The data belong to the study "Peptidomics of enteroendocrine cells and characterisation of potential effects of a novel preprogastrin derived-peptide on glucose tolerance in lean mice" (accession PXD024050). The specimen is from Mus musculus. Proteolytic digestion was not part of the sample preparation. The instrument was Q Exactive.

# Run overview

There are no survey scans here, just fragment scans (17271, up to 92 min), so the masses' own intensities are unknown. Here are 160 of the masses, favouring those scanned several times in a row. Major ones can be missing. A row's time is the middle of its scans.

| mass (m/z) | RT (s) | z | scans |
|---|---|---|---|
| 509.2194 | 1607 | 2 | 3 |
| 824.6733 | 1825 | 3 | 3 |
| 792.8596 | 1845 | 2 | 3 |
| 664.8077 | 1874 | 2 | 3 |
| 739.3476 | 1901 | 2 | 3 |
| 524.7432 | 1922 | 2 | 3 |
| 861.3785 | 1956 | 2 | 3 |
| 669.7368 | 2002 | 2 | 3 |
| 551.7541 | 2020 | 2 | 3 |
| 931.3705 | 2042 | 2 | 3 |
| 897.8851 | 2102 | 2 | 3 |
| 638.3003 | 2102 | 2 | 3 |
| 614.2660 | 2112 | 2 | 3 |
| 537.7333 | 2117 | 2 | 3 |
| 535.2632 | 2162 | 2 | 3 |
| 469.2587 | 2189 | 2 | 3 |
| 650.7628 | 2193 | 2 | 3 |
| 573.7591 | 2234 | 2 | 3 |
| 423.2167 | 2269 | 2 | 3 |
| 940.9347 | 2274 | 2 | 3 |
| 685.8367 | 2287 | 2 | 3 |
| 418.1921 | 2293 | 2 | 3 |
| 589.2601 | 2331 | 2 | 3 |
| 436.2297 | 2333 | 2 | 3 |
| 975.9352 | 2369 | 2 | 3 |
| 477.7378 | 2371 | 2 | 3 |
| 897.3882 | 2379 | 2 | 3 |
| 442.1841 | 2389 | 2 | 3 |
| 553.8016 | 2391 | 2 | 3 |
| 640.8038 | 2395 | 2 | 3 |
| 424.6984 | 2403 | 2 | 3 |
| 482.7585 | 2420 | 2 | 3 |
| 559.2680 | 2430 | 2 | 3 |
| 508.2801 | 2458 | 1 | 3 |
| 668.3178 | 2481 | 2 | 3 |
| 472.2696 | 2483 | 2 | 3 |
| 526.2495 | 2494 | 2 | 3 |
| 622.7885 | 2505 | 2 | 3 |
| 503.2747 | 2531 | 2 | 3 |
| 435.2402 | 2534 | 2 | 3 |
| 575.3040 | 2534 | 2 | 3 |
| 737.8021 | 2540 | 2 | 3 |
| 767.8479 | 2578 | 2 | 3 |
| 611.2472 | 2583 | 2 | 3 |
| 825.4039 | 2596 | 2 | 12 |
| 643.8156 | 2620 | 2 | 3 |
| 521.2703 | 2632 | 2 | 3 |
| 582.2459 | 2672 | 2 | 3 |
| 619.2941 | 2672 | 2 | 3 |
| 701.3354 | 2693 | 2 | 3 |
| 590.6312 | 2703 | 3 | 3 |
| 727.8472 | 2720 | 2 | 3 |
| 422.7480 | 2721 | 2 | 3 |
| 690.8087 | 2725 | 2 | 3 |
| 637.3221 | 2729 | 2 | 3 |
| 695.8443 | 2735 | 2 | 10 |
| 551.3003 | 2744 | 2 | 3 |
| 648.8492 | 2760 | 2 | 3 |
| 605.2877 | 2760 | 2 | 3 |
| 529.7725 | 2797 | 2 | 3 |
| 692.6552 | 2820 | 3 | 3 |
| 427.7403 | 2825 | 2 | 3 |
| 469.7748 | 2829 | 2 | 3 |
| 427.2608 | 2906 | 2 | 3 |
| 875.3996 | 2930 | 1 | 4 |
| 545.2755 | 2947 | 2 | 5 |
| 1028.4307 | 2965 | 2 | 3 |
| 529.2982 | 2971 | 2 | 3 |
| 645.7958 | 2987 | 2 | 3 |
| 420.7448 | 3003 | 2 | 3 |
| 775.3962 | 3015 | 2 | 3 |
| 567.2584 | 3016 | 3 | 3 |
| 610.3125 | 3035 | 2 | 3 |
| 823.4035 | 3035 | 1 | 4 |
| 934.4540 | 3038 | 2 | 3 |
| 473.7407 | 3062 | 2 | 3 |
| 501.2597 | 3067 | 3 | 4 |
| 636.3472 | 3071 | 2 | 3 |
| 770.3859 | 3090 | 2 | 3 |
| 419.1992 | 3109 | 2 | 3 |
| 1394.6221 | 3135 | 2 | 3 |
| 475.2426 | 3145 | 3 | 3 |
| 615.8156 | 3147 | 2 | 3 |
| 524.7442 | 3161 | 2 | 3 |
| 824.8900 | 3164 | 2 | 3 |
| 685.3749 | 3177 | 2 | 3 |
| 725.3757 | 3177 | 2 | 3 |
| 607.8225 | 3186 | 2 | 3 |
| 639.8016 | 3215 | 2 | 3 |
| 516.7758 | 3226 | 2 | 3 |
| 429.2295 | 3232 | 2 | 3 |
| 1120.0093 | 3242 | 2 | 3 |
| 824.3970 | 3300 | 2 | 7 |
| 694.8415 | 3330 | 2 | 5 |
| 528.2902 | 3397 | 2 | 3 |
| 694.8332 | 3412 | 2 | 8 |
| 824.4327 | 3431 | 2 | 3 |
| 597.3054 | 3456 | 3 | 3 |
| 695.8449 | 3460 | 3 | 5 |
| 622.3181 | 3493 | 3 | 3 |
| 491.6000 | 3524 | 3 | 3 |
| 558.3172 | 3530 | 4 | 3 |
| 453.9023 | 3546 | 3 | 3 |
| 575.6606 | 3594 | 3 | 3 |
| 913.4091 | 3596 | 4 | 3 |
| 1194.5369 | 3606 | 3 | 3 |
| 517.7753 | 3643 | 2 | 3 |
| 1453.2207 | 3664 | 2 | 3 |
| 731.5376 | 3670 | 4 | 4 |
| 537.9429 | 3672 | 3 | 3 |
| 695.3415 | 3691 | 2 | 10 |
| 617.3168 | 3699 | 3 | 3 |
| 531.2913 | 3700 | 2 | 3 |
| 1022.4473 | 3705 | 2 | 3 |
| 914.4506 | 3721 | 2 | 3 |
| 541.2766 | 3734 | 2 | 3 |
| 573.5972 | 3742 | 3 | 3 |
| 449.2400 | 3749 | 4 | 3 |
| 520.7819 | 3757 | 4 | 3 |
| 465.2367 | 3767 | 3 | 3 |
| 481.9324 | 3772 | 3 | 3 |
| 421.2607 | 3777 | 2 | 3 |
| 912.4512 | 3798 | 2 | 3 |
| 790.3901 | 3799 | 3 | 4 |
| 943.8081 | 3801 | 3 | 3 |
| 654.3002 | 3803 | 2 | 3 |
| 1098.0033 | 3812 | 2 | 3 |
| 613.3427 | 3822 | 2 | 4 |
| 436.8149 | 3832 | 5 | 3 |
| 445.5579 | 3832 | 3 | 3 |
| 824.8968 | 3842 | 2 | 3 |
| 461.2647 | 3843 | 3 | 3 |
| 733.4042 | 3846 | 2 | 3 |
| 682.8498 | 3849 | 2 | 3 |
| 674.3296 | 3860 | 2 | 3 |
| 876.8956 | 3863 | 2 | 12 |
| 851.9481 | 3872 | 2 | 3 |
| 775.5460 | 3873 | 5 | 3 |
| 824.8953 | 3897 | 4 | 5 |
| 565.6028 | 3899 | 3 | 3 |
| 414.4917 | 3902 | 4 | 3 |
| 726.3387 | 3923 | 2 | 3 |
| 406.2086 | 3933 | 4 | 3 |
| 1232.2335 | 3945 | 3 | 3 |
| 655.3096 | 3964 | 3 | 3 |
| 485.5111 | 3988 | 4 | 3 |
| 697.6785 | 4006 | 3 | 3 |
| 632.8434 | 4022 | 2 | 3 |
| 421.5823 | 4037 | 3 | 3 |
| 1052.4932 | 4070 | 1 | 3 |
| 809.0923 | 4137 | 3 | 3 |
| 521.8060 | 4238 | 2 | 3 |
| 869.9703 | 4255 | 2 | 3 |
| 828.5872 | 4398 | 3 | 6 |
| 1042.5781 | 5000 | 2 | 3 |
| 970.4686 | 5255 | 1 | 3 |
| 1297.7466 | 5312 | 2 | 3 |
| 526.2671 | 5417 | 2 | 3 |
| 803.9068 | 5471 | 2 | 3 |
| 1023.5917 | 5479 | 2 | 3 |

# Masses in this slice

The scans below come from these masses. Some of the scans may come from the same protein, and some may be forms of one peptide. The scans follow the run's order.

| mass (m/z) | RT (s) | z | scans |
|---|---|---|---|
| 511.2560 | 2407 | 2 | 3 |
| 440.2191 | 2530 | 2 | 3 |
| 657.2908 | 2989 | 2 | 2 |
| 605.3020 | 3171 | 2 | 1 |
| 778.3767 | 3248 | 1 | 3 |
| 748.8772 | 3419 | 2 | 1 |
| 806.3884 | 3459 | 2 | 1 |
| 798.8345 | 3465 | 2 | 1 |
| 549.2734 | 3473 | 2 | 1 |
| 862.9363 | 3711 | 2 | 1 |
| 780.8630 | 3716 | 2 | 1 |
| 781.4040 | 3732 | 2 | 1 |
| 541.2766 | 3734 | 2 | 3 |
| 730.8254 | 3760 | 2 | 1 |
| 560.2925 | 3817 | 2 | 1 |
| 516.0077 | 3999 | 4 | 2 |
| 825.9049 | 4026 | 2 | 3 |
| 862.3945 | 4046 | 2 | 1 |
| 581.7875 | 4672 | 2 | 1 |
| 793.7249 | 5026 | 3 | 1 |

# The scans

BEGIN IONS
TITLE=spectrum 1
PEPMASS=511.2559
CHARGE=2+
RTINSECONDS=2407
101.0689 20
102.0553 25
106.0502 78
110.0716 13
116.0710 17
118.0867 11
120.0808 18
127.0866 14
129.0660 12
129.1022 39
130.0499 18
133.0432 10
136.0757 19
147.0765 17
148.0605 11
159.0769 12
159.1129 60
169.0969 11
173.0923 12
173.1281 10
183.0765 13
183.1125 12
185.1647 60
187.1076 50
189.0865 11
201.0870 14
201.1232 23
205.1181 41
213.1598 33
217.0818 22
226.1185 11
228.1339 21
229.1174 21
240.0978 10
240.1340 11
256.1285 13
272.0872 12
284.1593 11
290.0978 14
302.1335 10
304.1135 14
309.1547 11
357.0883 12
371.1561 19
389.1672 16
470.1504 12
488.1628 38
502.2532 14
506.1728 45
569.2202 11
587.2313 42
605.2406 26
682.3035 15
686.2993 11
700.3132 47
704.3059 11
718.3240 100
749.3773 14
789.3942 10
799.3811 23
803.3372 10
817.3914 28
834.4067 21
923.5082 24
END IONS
Peptide call: LVSESSDVVS 85%
Source protein: Keratin, type II cytoskeletal 8 (Krt8, P11679) (or a close relative)
What each peak is:
102.0553  imm E
106.0502  y1
185.1647  a2
187.1076  y2-H2O
205.1181  y2
213.1598  b2
272.0872  int SSD-H2O
290.0978  int SSD
302.1335  int SDV
304.1135  int SES
389.1672  int SSDV
502.2532  p-H2O++
700.3132  b7-H2O
704.3059  y7-H2O
718.3240  b7
789.3942  a8
799.3811  b8-H2O
817.3914  b8

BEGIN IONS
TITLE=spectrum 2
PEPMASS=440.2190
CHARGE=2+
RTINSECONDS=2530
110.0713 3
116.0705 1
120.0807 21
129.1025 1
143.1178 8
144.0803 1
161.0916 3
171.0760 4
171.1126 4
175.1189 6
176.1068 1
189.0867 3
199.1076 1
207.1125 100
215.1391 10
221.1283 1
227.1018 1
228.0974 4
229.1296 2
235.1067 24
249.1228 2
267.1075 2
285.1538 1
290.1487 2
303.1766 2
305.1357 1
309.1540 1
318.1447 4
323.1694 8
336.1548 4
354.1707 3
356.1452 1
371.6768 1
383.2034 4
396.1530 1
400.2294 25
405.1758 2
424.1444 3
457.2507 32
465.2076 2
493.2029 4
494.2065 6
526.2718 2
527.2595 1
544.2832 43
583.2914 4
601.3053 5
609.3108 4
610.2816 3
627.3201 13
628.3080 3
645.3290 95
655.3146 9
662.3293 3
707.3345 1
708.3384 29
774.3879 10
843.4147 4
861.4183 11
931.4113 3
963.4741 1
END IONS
Peptide call: SFTSGPGAR 99%
Source protein: Keratin, type II cytoskeletal 8 (Krt8, P11679) (or a close relative)
What each peak is:
120.0807  imm F
161.0916  int TS-CO
171.0760  int TS-H2O
175.1189  y1
189.0867  int TS
207.1125  a2
221.1283  int FT-CO
229.1296  y5++
235.1067  b2
249.1228  int FT
303.1766  y3
318.1447  b3-H2O
323.1694  y7++
336.1548  b3
383.2034  y4-NH3
400.2294  y4
405.1758  b4-H2O
457.2507  y5
526.2718  y6-H2O
527.2595  y6-NH3
544.2832  y6
627.3201  y7-H2O
628.3080  y7-NH3
645.3290  y7
774.3879  y8-H2O

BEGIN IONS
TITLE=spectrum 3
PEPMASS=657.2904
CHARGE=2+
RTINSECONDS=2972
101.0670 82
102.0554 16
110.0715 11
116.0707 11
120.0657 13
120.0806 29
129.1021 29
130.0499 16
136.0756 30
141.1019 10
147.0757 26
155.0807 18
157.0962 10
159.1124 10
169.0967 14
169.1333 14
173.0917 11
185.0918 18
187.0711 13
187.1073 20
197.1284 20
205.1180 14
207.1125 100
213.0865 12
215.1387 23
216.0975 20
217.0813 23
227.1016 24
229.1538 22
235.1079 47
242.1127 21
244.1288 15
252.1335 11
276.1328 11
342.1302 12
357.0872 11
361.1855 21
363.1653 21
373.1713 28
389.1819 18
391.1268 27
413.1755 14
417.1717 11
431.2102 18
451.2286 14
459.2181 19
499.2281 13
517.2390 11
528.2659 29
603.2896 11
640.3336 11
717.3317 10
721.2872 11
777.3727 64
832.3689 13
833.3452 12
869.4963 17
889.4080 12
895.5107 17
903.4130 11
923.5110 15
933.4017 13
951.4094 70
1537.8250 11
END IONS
Peptide call: SFQPGFGSAGGSNT 90%
Source protein: Keratin, type II cytoskeletal 8 (Krt8, P11679) (or a close relative)
What each peak is:
102.0554  y1-H2O
120.0657  y1
120.0806  imm F
207.1125  a2
216.0975  y2-H2O
217.0813  y2-NH3
235.1079  b2
363.1653  b3
417.1717  y5-H2O
499.2281  b5-H2O
517.2390  b5
933.4017  y11-H2O
951.4094  y11

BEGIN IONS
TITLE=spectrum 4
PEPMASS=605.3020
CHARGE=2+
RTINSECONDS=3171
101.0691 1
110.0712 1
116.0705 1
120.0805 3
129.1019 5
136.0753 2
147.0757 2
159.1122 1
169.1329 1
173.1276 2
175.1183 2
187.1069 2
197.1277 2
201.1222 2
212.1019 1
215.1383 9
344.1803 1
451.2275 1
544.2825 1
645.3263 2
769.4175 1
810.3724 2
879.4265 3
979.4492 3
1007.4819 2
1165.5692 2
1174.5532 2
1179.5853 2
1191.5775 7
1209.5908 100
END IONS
Compared with scan 2, the neutral mass is about 330.17 Da heavier. Shared peaks include scan 2's y1, y6 and y7.
Peptide call: SSRSFTSGPGAR 90%
Source protein: Keratin, type II cytoskeletal 8 (Krt8, P11679) (or a close relative)
What each peak is:
120.0805  imm F
147.0757  a2
175.1183  y1
544.2825  y6
645.3263  y7
810.3724  b8
879.4265  y9
1209.5908  p

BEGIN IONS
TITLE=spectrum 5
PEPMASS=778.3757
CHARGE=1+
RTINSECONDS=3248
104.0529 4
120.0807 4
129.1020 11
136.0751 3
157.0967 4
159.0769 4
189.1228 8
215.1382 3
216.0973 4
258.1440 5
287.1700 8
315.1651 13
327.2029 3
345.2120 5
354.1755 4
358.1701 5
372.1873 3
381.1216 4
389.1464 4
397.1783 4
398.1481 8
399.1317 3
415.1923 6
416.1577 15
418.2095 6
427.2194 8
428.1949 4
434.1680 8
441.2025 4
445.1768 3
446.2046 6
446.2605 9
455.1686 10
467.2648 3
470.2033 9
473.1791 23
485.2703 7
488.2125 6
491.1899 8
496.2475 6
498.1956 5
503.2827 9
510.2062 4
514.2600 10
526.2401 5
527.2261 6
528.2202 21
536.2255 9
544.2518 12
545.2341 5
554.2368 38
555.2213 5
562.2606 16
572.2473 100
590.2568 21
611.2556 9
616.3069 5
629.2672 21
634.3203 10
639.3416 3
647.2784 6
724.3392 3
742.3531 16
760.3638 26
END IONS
Peptide call: GSMGTGVGL 99%
Source protein: Keratin, type II cytoskeletal 8 (Krt8, P11679) (or a close relative)
What each peak is:
104.0529  imm M
129.1020  int GV-CO
157.0967  int GV
159.0769  int GT
189.1228  y2
216.0973  int GTG
258.1440  int TGV
315.1651  int GTGV
327.2029  y4-H2O
345.2120  y4
416.1577  b5-H2O
434.1680  b5
446.2605  y5
473.1791  b6-H2O
485.2703  y6-H2O
491.1899  b6
503.2827  y6
562.2606  a7
572.2473  b7-H2O
590.2568  b7
616.3069  y7-H2O
629.2672  b8-H2O
634.3203  y7
647.2784  b8
760.3638  p-H2O

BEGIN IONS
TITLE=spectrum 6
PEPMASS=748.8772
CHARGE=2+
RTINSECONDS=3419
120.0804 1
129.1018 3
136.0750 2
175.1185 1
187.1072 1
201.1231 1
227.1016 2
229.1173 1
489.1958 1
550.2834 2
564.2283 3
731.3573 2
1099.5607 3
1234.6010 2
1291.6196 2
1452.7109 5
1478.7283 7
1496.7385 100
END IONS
Peptide call: TSGPGARISSSSFSR 60%
Source protein: Keratin, type II cytoskeletal 8 (Krt8, P11679) (or a close relative), if the peptide is right
What each peak is:
120.0804  imm F
175.1185  y1
1234.6010  y12-NH3
1291.6196  y13-NH3
1496.7385  p

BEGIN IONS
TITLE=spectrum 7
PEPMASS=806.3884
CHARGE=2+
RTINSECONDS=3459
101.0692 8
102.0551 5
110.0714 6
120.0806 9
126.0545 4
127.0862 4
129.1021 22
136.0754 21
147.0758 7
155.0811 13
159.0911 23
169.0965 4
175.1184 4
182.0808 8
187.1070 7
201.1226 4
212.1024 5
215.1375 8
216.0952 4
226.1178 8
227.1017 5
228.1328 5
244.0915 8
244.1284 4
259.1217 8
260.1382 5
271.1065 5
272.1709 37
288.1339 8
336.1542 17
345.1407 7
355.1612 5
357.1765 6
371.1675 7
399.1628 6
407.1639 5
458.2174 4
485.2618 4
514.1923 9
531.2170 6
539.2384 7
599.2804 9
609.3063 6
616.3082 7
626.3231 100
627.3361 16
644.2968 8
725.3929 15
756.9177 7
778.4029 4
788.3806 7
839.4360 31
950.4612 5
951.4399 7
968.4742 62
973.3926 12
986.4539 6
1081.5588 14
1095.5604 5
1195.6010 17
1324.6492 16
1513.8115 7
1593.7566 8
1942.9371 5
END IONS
Peptide call: WTENIENVPQEPR 99%
Source protein: Synemin (Synm, Q70IV5)
What each peak is:
101.0692  imm Q
102.0551  imm E
159.0911  imm W
175.1184  y1
216.0952  int EN-CO
226.1178  int PQ
227.1017  int EP
228.1328  int NI
244.0915  int EN
260.1382  a2
272.1709  y2
288.1339  b2
345.1407  int TEN
355.1612  int PQE
357.1765  int ENI
399.1628  b3-H2O
514.1923  b4-NH3
531.2170  b4
616.3082  a5
626.3231  y5
644.2968  b5
725.3929  y6
839.4360  y7
950.4612  y8-H2O
968.4742  y8
986.4539  b8
1081.5588  y9
1195.6010  y10
1324.6492  y11

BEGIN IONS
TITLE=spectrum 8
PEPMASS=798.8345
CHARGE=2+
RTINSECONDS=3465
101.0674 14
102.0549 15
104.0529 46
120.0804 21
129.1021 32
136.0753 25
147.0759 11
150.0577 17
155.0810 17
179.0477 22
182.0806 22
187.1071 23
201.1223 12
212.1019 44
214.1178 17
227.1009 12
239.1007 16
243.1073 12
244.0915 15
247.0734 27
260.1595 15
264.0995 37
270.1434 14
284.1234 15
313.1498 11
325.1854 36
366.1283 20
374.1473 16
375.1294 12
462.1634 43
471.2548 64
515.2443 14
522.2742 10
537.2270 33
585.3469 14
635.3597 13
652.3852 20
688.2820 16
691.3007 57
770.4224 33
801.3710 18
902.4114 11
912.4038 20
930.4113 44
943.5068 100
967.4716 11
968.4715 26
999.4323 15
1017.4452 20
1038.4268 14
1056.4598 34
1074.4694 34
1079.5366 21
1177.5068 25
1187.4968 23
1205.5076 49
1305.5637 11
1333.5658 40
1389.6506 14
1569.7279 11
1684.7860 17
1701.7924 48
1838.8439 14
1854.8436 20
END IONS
Peptide call: EGEESRLESGMQNM 98%
Source protein: Keratin, type II cytoskeletal 8 (Krt8, P11679) (or a close relative)
What each peak is:
102.0549  a1
104.0529  imm M
150.0577  y1
247.0734  y2-NH3
264.0995  y2
374.1473  y3-H2O
375.1294  y3-NH3
688.2820  b6
801.3710  b7
912.4038  b8-H2O
930.4113  b8
999.4323  b9-H2O
1017.4452  b9
1056.4598  b10-H2O
1074.4694  b10
1177.5068  a11
1187.4968  b11-H2O
1205.5076  b11
1305.5637  a12
1333.5658  b12

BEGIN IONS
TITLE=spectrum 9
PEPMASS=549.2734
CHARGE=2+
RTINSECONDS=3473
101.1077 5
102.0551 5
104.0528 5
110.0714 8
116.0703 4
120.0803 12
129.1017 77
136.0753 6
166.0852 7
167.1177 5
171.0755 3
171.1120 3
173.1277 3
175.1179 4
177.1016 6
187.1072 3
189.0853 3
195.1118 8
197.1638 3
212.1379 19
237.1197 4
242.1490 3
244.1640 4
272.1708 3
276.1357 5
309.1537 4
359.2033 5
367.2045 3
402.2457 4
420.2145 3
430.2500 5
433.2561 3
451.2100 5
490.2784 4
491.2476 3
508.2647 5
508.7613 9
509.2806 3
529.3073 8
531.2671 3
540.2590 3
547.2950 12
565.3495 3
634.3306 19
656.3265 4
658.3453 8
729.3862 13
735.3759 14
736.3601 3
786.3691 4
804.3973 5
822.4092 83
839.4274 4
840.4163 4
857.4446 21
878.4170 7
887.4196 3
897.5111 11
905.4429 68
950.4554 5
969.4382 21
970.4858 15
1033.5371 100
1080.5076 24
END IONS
Peptide call: KM(ox)STSGPRAF 99%
Source protein: Keratin, type II cytoskeletal 8 (Krt8, P11679) (or a close relative)
What each peak is:
101.1077  a1
104.0528  imm M
120.0803  imm F
166.0852  y1
212.1379  b2-CH4SO
237.1197  y2
276.1357  b2
309.1537  y6-NH3++
490.2784  y4
540.2590  p-H2O++
547.2950  y5
634.3306  y6
735.3759  y7
804.3973  y8-H2O
822.4092  y8
905.4429  y9-CH4SO
969.4382  y9

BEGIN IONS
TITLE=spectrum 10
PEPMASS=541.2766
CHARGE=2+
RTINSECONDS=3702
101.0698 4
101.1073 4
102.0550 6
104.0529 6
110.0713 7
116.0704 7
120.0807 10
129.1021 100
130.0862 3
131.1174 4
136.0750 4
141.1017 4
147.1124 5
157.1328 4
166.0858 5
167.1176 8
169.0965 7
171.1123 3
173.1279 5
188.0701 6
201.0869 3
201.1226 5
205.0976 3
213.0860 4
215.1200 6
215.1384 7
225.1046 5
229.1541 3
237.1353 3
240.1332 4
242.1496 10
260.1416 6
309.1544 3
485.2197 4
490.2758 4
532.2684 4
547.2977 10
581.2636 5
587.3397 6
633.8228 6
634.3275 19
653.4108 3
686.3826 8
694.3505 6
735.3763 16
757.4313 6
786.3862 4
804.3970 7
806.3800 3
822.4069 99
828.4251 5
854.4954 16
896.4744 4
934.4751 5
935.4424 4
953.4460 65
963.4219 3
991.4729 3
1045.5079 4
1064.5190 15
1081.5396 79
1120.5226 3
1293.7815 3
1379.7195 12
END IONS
Relative to scan 9, the neutral mass is about 15.99 Da lighter. Recurring here: that scan's y1, y4, y5, y6, y7 and y8. Shifted by that mass: scan 9's b2 to 260.1416, y9 to 953.4460.
Peptide call: KMSTSGPRAF 99%
Source protein: Keratin, type II cytoskeletal 8 (Krt8, P11679) (or a close relative)
What each peak is:
101.1073  a1
104.0529  imm M
120.0807  imm F
166.0858  y1
260.1416  b2
309.1544  y6-NH3++
490.2758  y4
532.2684  p-H2O++
547.2977  y5
634.3275  y6
735.3763  y7
804.3970  y8-H2O
822.4069  y8
935.4424  y9-H2O
953.4460  y9
1081.5396  p

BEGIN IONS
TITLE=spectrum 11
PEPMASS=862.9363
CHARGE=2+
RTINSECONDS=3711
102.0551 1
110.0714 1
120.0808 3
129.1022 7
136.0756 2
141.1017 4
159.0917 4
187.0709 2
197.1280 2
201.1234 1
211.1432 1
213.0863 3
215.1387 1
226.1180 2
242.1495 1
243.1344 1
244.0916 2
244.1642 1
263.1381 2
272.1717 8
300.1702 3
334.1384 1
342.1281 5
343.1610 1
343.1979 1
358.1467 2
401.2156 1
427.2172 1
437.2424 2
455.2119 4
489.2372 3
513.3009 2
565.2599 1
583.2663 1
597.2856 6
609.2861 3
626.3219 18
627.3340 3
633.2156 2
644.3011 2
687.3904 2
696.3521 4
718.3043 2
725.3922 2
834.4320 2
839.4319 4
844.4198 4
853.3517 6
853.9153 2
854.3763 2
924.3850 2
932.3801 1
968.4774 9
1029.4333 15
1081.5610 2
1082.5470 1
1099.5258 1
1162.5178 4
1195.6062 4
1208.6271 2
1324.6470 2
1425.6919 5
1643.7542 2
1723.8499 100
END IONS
Compared with scan 7, the neutral mass is about 113.10 Da heavier. Shared peaks include scan 7's y2, y5, y6, y7, y8, y9 and y10. Shifted by that mass: that scan's b4 to 644.3011 (b5 here), b8 to 1099.5258 (b9 here).
Peptide call: IWTENIENVPQEPR 99%
Source protein: Synemin (Synm, Q70IV5)
What each peak is:
102.0551  imm E
159.0917  imm W
272.1717  y2
300.1702  b2
343.1610  int ENV
401.2156  b3
626.3219  y5
644.3011  b5
725.3922  y6
839.4319  y7
853.9153  p-H2O++
968.4774  y8
1081.5610  y9
1099.5258  b9
1195.6062  y10
1324.6470  b11
1425.6919  y12

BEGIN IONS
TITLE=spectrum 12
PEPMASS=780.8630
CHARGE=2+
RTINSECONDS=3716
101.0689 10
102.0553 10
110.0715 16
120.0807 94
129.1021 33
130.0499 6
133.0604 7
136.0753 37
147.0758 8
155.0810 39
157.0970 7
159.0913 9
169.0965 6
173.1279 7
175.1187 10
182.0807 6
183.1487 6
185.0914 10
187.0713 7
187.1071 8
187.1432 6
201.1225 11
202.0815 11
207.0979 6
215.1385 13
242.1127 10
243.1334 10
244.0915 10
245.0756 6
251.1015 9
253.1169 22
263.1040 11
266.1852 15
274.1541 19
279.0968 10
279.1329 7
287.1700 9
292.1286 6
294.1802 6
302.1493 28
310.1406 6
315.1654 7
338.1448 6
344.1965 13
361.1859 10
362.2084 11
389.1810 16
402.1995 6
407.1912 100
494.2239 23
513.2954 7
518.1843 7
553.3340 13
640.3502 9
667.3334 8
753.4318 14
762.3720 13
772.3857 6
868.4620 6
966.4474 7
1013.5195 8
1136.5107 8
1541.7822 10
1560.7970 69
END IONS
Peptide call: SGGLSSSYGGLTSPGFS 99%
Source protein: Keratin, type II cytoskeletal 8 (Krt8, P11679) (or a close relative)
What each peak is:
120.0807  imm F
136.0753  imm Y
202.0815  b3
242.1127  int SPG
253.1169  y2
287.1700  a4
292.1286  y3-H2O
302.1493  int PGF
310.1406  y3
315.1654  b4
389.1810  y4-H2O
402.1995  b5
407.1912  y4
494.2239  y5
966.4474  b11
1136.5107  b13-H2O

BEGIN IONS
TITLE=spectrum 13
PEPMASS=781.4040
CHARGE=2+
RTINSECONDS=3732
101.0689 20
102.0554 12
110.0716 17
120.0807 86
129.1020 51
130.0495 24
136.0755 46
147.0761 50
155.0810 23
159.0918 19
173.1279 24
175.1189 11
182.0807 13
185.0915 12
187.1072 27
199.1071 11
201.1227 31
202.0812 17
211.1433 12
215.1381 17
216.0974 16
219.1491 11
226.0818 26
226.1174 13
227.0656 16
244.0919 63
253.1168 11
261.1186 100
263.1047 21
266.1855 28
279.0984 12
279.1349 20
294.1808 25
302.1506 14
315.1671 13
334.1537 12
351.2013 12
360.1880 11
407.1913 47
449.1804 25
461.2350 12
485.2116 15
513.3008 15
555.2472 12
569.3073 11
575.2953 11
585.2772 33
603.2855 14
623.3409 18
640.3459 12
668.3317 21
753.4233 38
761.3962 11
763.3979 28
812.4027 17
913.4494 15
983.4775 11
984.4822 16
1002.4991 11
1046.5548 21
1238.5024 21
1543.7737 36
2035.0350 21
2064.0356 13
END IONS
Peptide call: GGFGGAGVGGITAVTVNQ 90%
Source protein: Keratin, type II cytoskeletal 8 (Krt8, P11679) (or a close relative)
What each peak is:
120.0807  imm F
130.0495  y1-NH3
147.0761  y1
244.0919  y2-NH3
261.1186  y2
315.1671  int TVN
360.1880  y3
461.2350  y4
575.2953  a8
585.2772  b8-H2O
603.2855  b8
812.4027  b11-H2O
913.4494  b12-H2O
984.4822  b13-H2O
1002.4991  b13

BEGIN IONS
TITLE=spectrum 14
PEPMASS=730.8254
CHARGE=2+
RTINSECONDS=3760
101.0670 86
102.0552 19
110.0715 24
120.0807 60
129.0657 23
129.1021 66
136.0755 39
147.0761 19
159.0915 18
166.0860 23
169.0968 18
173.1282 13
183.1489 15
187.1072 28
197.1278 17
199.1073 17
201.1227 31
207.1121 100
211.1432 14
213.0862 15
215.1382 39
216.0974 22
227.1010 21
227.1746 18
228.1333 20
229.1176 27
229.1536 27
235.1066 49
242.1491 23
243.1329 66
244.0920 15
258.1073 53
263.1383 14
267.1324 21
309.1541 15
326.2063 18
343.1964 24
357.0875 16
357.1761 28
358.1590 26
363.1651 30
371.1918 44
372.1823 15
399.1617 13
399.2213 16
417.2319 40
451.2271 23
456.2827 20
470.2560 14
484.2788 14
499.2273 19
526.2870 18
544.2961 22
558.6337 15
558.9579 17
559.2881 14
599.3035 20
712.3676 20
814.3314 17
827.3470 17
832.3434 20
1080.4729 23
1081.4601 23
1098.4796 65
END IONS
Compared with scan 3, this peptide measures about 147.07 Da heavier. Shared peaks include scan 3's b2 and b3. Moved by the same mass: that scan's y1 to 267.1324 (y2 here), y11 to 1098.4796 (y12 here).
Peptide call: SFQPGFGSAGGSNTF 90%
Source protein: Keratin, type II cytoskeletal 8 (Krt8, P11679) (or a close relative)
What each peak is:
120.0807  imm F
166.0860  y1
207.1121  a2
216.0974  int GSA
235.1066  b2
267.1324  y2
363.1651  b3
499.2273  b5-H2O
1080.4729  b12
1081.4601  y12-NH3
1098.4796  y12

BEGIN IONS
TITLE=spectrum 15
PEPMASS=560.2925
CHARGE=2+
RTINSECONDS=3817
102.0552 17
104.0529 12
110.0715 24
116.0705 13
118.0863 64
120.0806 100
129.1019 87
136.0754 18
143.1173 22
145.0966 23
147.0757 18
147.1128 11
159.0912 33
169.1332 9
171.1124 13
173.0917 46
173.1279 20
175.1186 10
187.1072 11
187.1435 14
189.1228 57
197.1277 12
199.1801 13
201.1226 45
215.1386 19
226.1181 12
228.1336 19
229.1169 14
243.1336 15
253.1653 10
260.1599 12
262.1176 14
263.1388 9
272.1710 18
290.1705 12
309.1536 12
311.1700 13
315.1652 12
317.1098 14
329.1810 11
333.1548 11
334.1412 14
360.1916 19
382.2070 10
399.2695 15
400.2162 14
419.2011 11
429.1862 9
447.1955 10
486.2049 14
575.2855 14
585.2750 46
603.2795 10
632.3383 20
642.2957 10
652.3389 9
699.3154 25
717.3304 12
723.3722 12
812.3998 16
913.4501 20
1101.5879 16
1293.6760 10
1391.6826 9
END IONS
Peptide call: GGFGGAGVGGITAV 99%
Source protein: Keratin, type II cytoskeletal 8 (Krt8, P11679) (or a close relative)
What each peak is:
118.0863  y1
120.0806  imm F
171.1124  y2-H2O
189.1228  y2
228.1336  int AGV
262.1176  b3
290.1705  y3
329.1810  int GGIT
333.1548  int FGGA
419.2011  a6
429.1862  b6-H2O
447.1955  b6
486.2049  b7-H2O
585.2750  b8-H2O
642.2957  b9-H2O
699.3154  b10-H2O
717.3304  b10
812.3998  b11-H2O
913.4501  b12-H2O

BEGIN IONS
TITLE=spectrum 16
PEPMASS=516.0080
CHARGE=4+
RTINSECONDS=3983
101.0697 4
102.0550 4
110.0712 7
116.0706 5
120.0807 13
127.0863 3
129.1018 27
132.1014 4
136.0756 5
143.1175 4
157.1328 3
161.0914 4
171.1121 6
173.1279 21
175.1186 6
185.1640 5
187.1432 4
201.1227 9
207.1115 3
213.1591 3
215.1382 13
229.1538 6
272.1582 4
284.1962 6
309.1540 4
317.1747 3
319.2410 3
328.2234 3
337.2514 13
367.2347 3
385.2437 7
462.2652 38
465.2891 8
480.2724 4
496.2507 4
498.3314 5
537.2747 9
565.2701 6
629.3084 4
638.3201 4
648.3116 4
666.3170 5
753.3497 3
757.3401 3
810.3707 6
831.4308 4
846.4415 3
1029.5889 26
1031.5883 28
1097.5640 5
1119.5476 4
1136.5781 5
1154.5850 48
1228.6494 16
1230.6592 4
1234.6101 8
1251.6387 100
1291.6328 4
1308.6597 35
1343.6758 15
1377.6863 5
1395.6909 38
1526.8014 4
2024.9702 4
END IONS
Against scan 4, the neutral mass is about 851.41 Da heavier. The peaks in common include that scan's b8 and y1. Shifted by that mass: scan 4's y6 to 1395.6909 (y14 here).
Peptide call: SSRSFTSGPGARISSSSFSR 90%
Source protein: Keratin, type II cytoskeletal 8 (Krt8, P11679) (or a close relative)
What each peak is:
120.0807  imm F
173.1279  int IS-CO
175.1186  y1
201.1227  int IS
496.2507  y4
537.2747  a5
565.2701  b5
638.3201  a6
648.3116  b6-H2O
666.3170  b6
753.3497  b7
757.3401  y7
810.3707  b8
1097.5640  y10
1136.5781  y11-H2O
1154.5850  y11
1234.6101  y12-NH3
1251.6387  y12
1291.6328  y13-NH3
1308.6597  y13
1377.6863  y14-H2O
1395.6909  y14

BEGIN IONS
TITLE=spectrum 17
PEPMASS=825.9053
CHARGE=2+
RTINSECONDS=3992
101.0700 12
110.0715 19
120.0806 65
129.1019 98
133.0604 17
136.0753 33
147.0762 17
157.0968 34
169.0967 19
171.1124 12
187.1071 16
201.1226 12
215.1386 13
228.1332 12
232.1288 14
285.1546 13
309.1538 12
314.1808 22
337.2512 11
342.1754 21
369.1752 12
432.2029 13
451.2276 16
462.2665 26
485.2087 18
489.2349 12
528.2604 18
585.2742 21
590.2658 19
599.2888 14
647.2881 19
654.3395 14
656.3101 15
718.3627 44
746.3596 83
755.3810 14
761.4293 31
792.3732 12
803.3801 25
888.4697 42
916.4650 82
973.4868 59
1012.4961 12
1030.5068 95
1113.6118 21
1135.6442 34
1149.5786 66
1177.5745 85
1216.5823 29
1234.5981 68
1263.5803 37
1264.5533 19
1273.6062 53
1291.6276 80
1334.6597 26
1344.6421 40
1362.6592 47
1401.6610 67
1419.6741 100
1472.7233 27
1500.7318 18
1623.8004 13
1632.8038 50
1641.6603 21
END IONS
Peptide call: RGSMGTGVGLGGFGGAGVGG 99%
Source protein: Keratin, type II cytoskeletal 8 (Krt8, P11679) (or a close relative)
What each peak is:
120.0806  imm F
129.1019  int GV-CO
133.0604  y2
157.0968  int GV
171.1124  int GL
228.1332  int GLG
232.1288  y3
285.1546  int GLGG
432.2029  b4
590.2658  b6
647.2881  b7
718.3627  a8
746.3596  b8
803.3801  b9
888.4697  a10
916.4650  b10
973.4868  b11
1012.4961  b12-H2O
1030.5068  b12
1149.5786  a13
1177.5745  b13
1216.5823  b14-H2O
1234.5981  b14
1273.6062  b15-H2O
1291.6276  b15
1334.6597  a16
1344.6421  b16-H2O
1362.6592  b16
1401.6610  b17-H2O
1419.6741  b17
1500.7318  b18-H2O

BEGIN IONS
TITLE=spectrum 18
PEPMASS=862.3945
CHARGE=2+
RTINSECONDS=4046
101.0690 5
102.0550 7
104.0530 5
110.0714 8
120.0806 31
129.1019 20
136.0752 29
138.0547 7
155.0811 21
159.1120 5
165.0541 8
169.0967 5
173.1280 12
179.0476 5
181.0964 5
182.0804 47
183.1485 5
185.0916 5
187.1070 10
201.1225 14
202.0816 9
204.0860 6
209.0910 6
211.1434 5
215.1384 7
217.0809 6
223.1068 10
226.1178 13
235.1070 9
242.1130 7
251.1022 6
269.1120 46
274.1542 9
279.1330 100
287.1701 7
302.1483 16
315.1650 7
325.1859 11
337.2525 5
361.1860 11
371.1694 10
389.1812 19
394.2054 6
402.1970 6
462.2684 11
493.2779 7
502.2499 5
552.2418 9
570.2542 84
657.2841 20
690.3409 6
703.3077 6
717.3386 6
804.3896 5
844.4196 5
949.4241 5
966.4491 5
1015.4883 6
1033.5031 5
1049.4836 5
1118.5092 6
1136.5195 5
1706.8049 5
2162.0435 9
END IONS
Against scan 12, this peptide measures about 163.06 Da heavier. Shared peaks include that scan's b3, b4, b5 and b11. Moved by the same mass: that scan's y4 to 570.2542 (y5 here), y5 to 657.2841 (y6 here).
Peptide call: SGGLSSSYGGLTSPGFSY 90%
Source protein: Keratin, type II cytoskeletal 8 (Krt8, P11679) (or a close relative)
What each peak is:
120.0806  imm F
136.0752  imm Y
182.0804  y1
202.0816  b3
242.1130  int SPG
251.1022  y2-H2O
269.1120  y2
287.1701  a4
302.1483  int PGF
315.1650  b4
389.1812  int SPGF
402.1970  b5
552.2418  y5-H2O
570.2542  y5
657.2841  y6
966.4491  b11
1049.4836  b12-H2O
1136.5195  b13-H2O

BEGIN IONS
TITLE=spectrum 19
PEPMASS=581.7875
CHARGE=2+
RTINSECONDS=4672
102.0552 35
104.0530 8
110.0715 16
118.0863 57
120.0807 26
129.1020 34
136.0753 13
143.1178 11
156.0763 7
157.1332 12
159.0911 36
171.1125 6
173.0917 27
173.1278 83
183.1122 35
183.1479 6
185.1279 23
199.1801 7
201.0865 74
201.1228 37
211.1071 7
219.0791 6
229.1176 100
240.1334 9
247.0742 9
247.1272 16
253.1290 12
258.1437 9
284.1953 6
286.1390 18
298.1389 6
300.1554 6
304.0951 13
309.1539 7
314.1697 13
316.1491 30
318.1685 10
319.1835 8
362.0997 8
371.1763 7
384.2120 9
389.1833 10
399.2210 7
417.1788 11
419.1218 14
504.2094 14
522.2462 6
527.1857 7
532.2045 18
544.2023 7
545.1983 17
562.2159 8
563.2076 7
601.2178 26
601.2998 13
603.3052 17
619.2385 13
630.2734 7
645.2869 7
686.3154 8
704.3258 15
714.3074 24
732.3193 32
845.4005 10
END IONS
Peptide call: SLDMDGIIAEV 99%
Source protein: Keratin, type II cytoskeletal 8 (Krt8, P11679) (or a close relative)
What each peak is:
102.0552  imm E
104.0530  imm M
118.0863  y1
143.1178  int GI-CO
157.1332  int IA-CO
171.1125  int GI
173.0917  int AE-CO
173.1278  a2
183.1122  b2-H2O
185.1279  int IA
201.0865  int AE
201.1228  b2
219.0791  int DM-CO
229.1176  y2-H2O
247.0742  int DM
247.1272  y2
284.1953  int GII
286.1390  int DGI
298.1389  b3-H2O
300.1554  y3-H2O
304.0951  int MDG
314.1697  int IAE
316.1491  b3
318.1685  y3
362.0997  int DMD
399.2210  int DGII
417.1788  int MDGI
419.1218  int DMDG
544.2023  b5-H2O
562.2159  b5
601.2178  b6-H2O
619.2385  b6
704.3258  a7
714.3074  b7-H2O
732.3193  b7
845.4005  b8

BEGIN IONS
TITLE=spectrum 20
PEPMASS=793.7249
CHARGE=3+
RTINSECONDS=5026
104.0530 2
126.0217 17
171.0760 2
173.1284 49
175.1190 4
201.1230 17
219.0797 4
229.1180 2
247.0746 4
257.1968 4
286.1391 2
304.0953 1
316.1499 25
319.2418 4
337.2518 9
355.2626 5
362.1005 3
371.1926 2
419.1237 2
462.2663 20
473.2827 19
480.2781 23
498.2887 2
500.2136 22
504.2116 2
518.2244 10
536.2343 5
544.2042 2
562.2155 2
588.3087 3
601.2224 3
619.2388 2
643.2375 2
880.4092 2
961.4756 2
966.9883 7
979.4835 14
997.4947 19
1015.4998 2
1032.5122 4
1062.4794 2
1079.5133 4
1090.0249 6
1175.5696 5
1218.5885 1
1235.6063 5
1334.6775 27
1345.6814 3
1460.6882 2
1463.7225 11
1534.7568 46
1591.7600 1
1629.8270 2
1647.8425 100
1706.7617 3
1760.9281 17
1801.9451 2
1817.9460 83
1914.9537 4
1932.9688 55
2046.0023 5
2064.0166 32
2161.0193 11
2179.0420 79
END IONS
Against scan 19, the neutral mass is about 1216.59 Da heavier. Recurring here: scan 19's b2, b3, b5 and b6. Moved by the same mass: that scan's y1 to 1334.6775 (y11 here), y2 to 1463.7225 (y12 here), y3 to 1534.7568 (y13 here).
Peptide call: SLDMDGIIAEVRAQYEDIANR 99%
Source protein: Keratin, type II cytoskeletal 8 (Krt8, P11679) (or a close relative)
What each peak is:
104.0530  imm M
173.1284  a2
175.1190  y1
201.1230  b2
219.0797  int DM-CO
229.1180  int LD
247.0746  int DM
286.1391  int DGI
304.0953  int MDG
316.1499  b3
362.1005  int DMD
419.1237  int DMDG
473.2827  y4
544.2042  b5-H2O
562.2155  b5
588.3087  y5
601.2224  b6-H2O
619.2388  b6
880.4092  y7
966.9883  y17++
1032.5122  y18++
1062.4794  y9-NH3
1079.5133  y9
1090.0249  y19++
1218.5885  y10-NH3
1235.6063  y10
1334.6775  y11
1463.7225  y12
1534.7568  y13
1629.8270  y14-H2O
1647.8425  y14
1760.9281  y15
1817.9460  y16
1914.9537  y17-H2O
1932.9688  y17
2046.0023  y18-H2O
2064.0166  y18
2161.0193  y19-H2O
2179.0420  y19

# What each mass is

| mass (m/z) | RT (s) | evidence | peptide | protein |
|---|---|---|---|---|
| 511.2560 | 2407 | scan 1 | LVSESSDVVS | Krt8 (or a close relative) |
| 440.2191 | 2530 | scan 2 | SFTSGPGAR | Krt8 (or a close relative) |
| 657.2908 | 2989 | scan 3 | SFQPGFGSAGGSNT | Krt8 (or a close relative) |
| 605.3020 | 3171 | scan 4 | SSRSFTSGPGAR | Krt8 (or a close relative) |
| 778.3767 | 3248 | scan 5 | GSMGTGVGL | Krt8 (or a close relative) |
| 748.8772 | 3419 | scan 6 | TSGPGARISSSSFSR (uncertain) | Krt8 (or a close relative), if the peptide is right |
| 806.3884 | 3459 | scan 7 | WTENIENVPQEPR | Synm |
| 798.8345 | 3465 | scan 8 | EGEESRLESGMQNM | Krt8 (or a close relative) |
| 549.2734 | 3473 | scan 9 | KM(ox)STSGPRAF | Krt8 (or a close relative) |
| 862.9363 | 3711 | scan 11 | IWTENIENVPQEPR | Synm |
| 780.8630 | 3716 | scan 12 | SGGLSSSYGGLTSPGFS | Krt8 (or a close relative) |
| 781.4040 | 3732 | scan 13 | GGFGGAGVGGITAVTVNQ | Krt8 (or a close relative) |
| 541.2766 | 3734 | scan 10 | KMSTSGPRAF | Krt8 (or a close relative) |
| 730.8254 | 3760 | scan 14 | SFQPGFGSAGGSNTF | Krt8 (or a close relative) |
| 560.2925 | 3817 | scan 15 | GGFGGAGVGGITAV | Krt8 (or a close relative) |
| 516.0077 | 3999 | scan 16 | SSRSFTSGPGARISSSSFSR | Krt8 (or a close relative) |
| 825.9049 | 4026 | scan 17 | RGSMGTGVGLGGFGGAGVGG | Krt8 (or a close relative) |
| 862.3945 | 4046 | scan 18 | SGGLSSSYGGLTSPGFSY | Krt8 (or a close relative) |
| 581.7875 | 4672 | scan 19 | SLDMDGIIAEV | Krt8 (or a close relative) |
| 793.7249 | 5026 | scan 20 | SLDMDGIIAEVRAQYEDIANR | Krt8 (or a close relative) |

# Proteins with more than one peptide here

- Scans 1, 2, 3, 4, 5, 8, 9, 10, 12, 13, 14, 15, 16, 17, 18, 19 and 20: 16 peptides of Keratin, type II cytoskeletal 8 (Krt8, P11679). These scans cover residues 11-40, 49-76, 259-279, 402-415, 426-443, 447-461 and 480-489 of its 490 residues. Scan 6 may belong here too.
- Scans 7 and 11: 2 peptides of Synemin (Synm, Q70IV5). These scans cover residues 325-338 of its 1561 residues.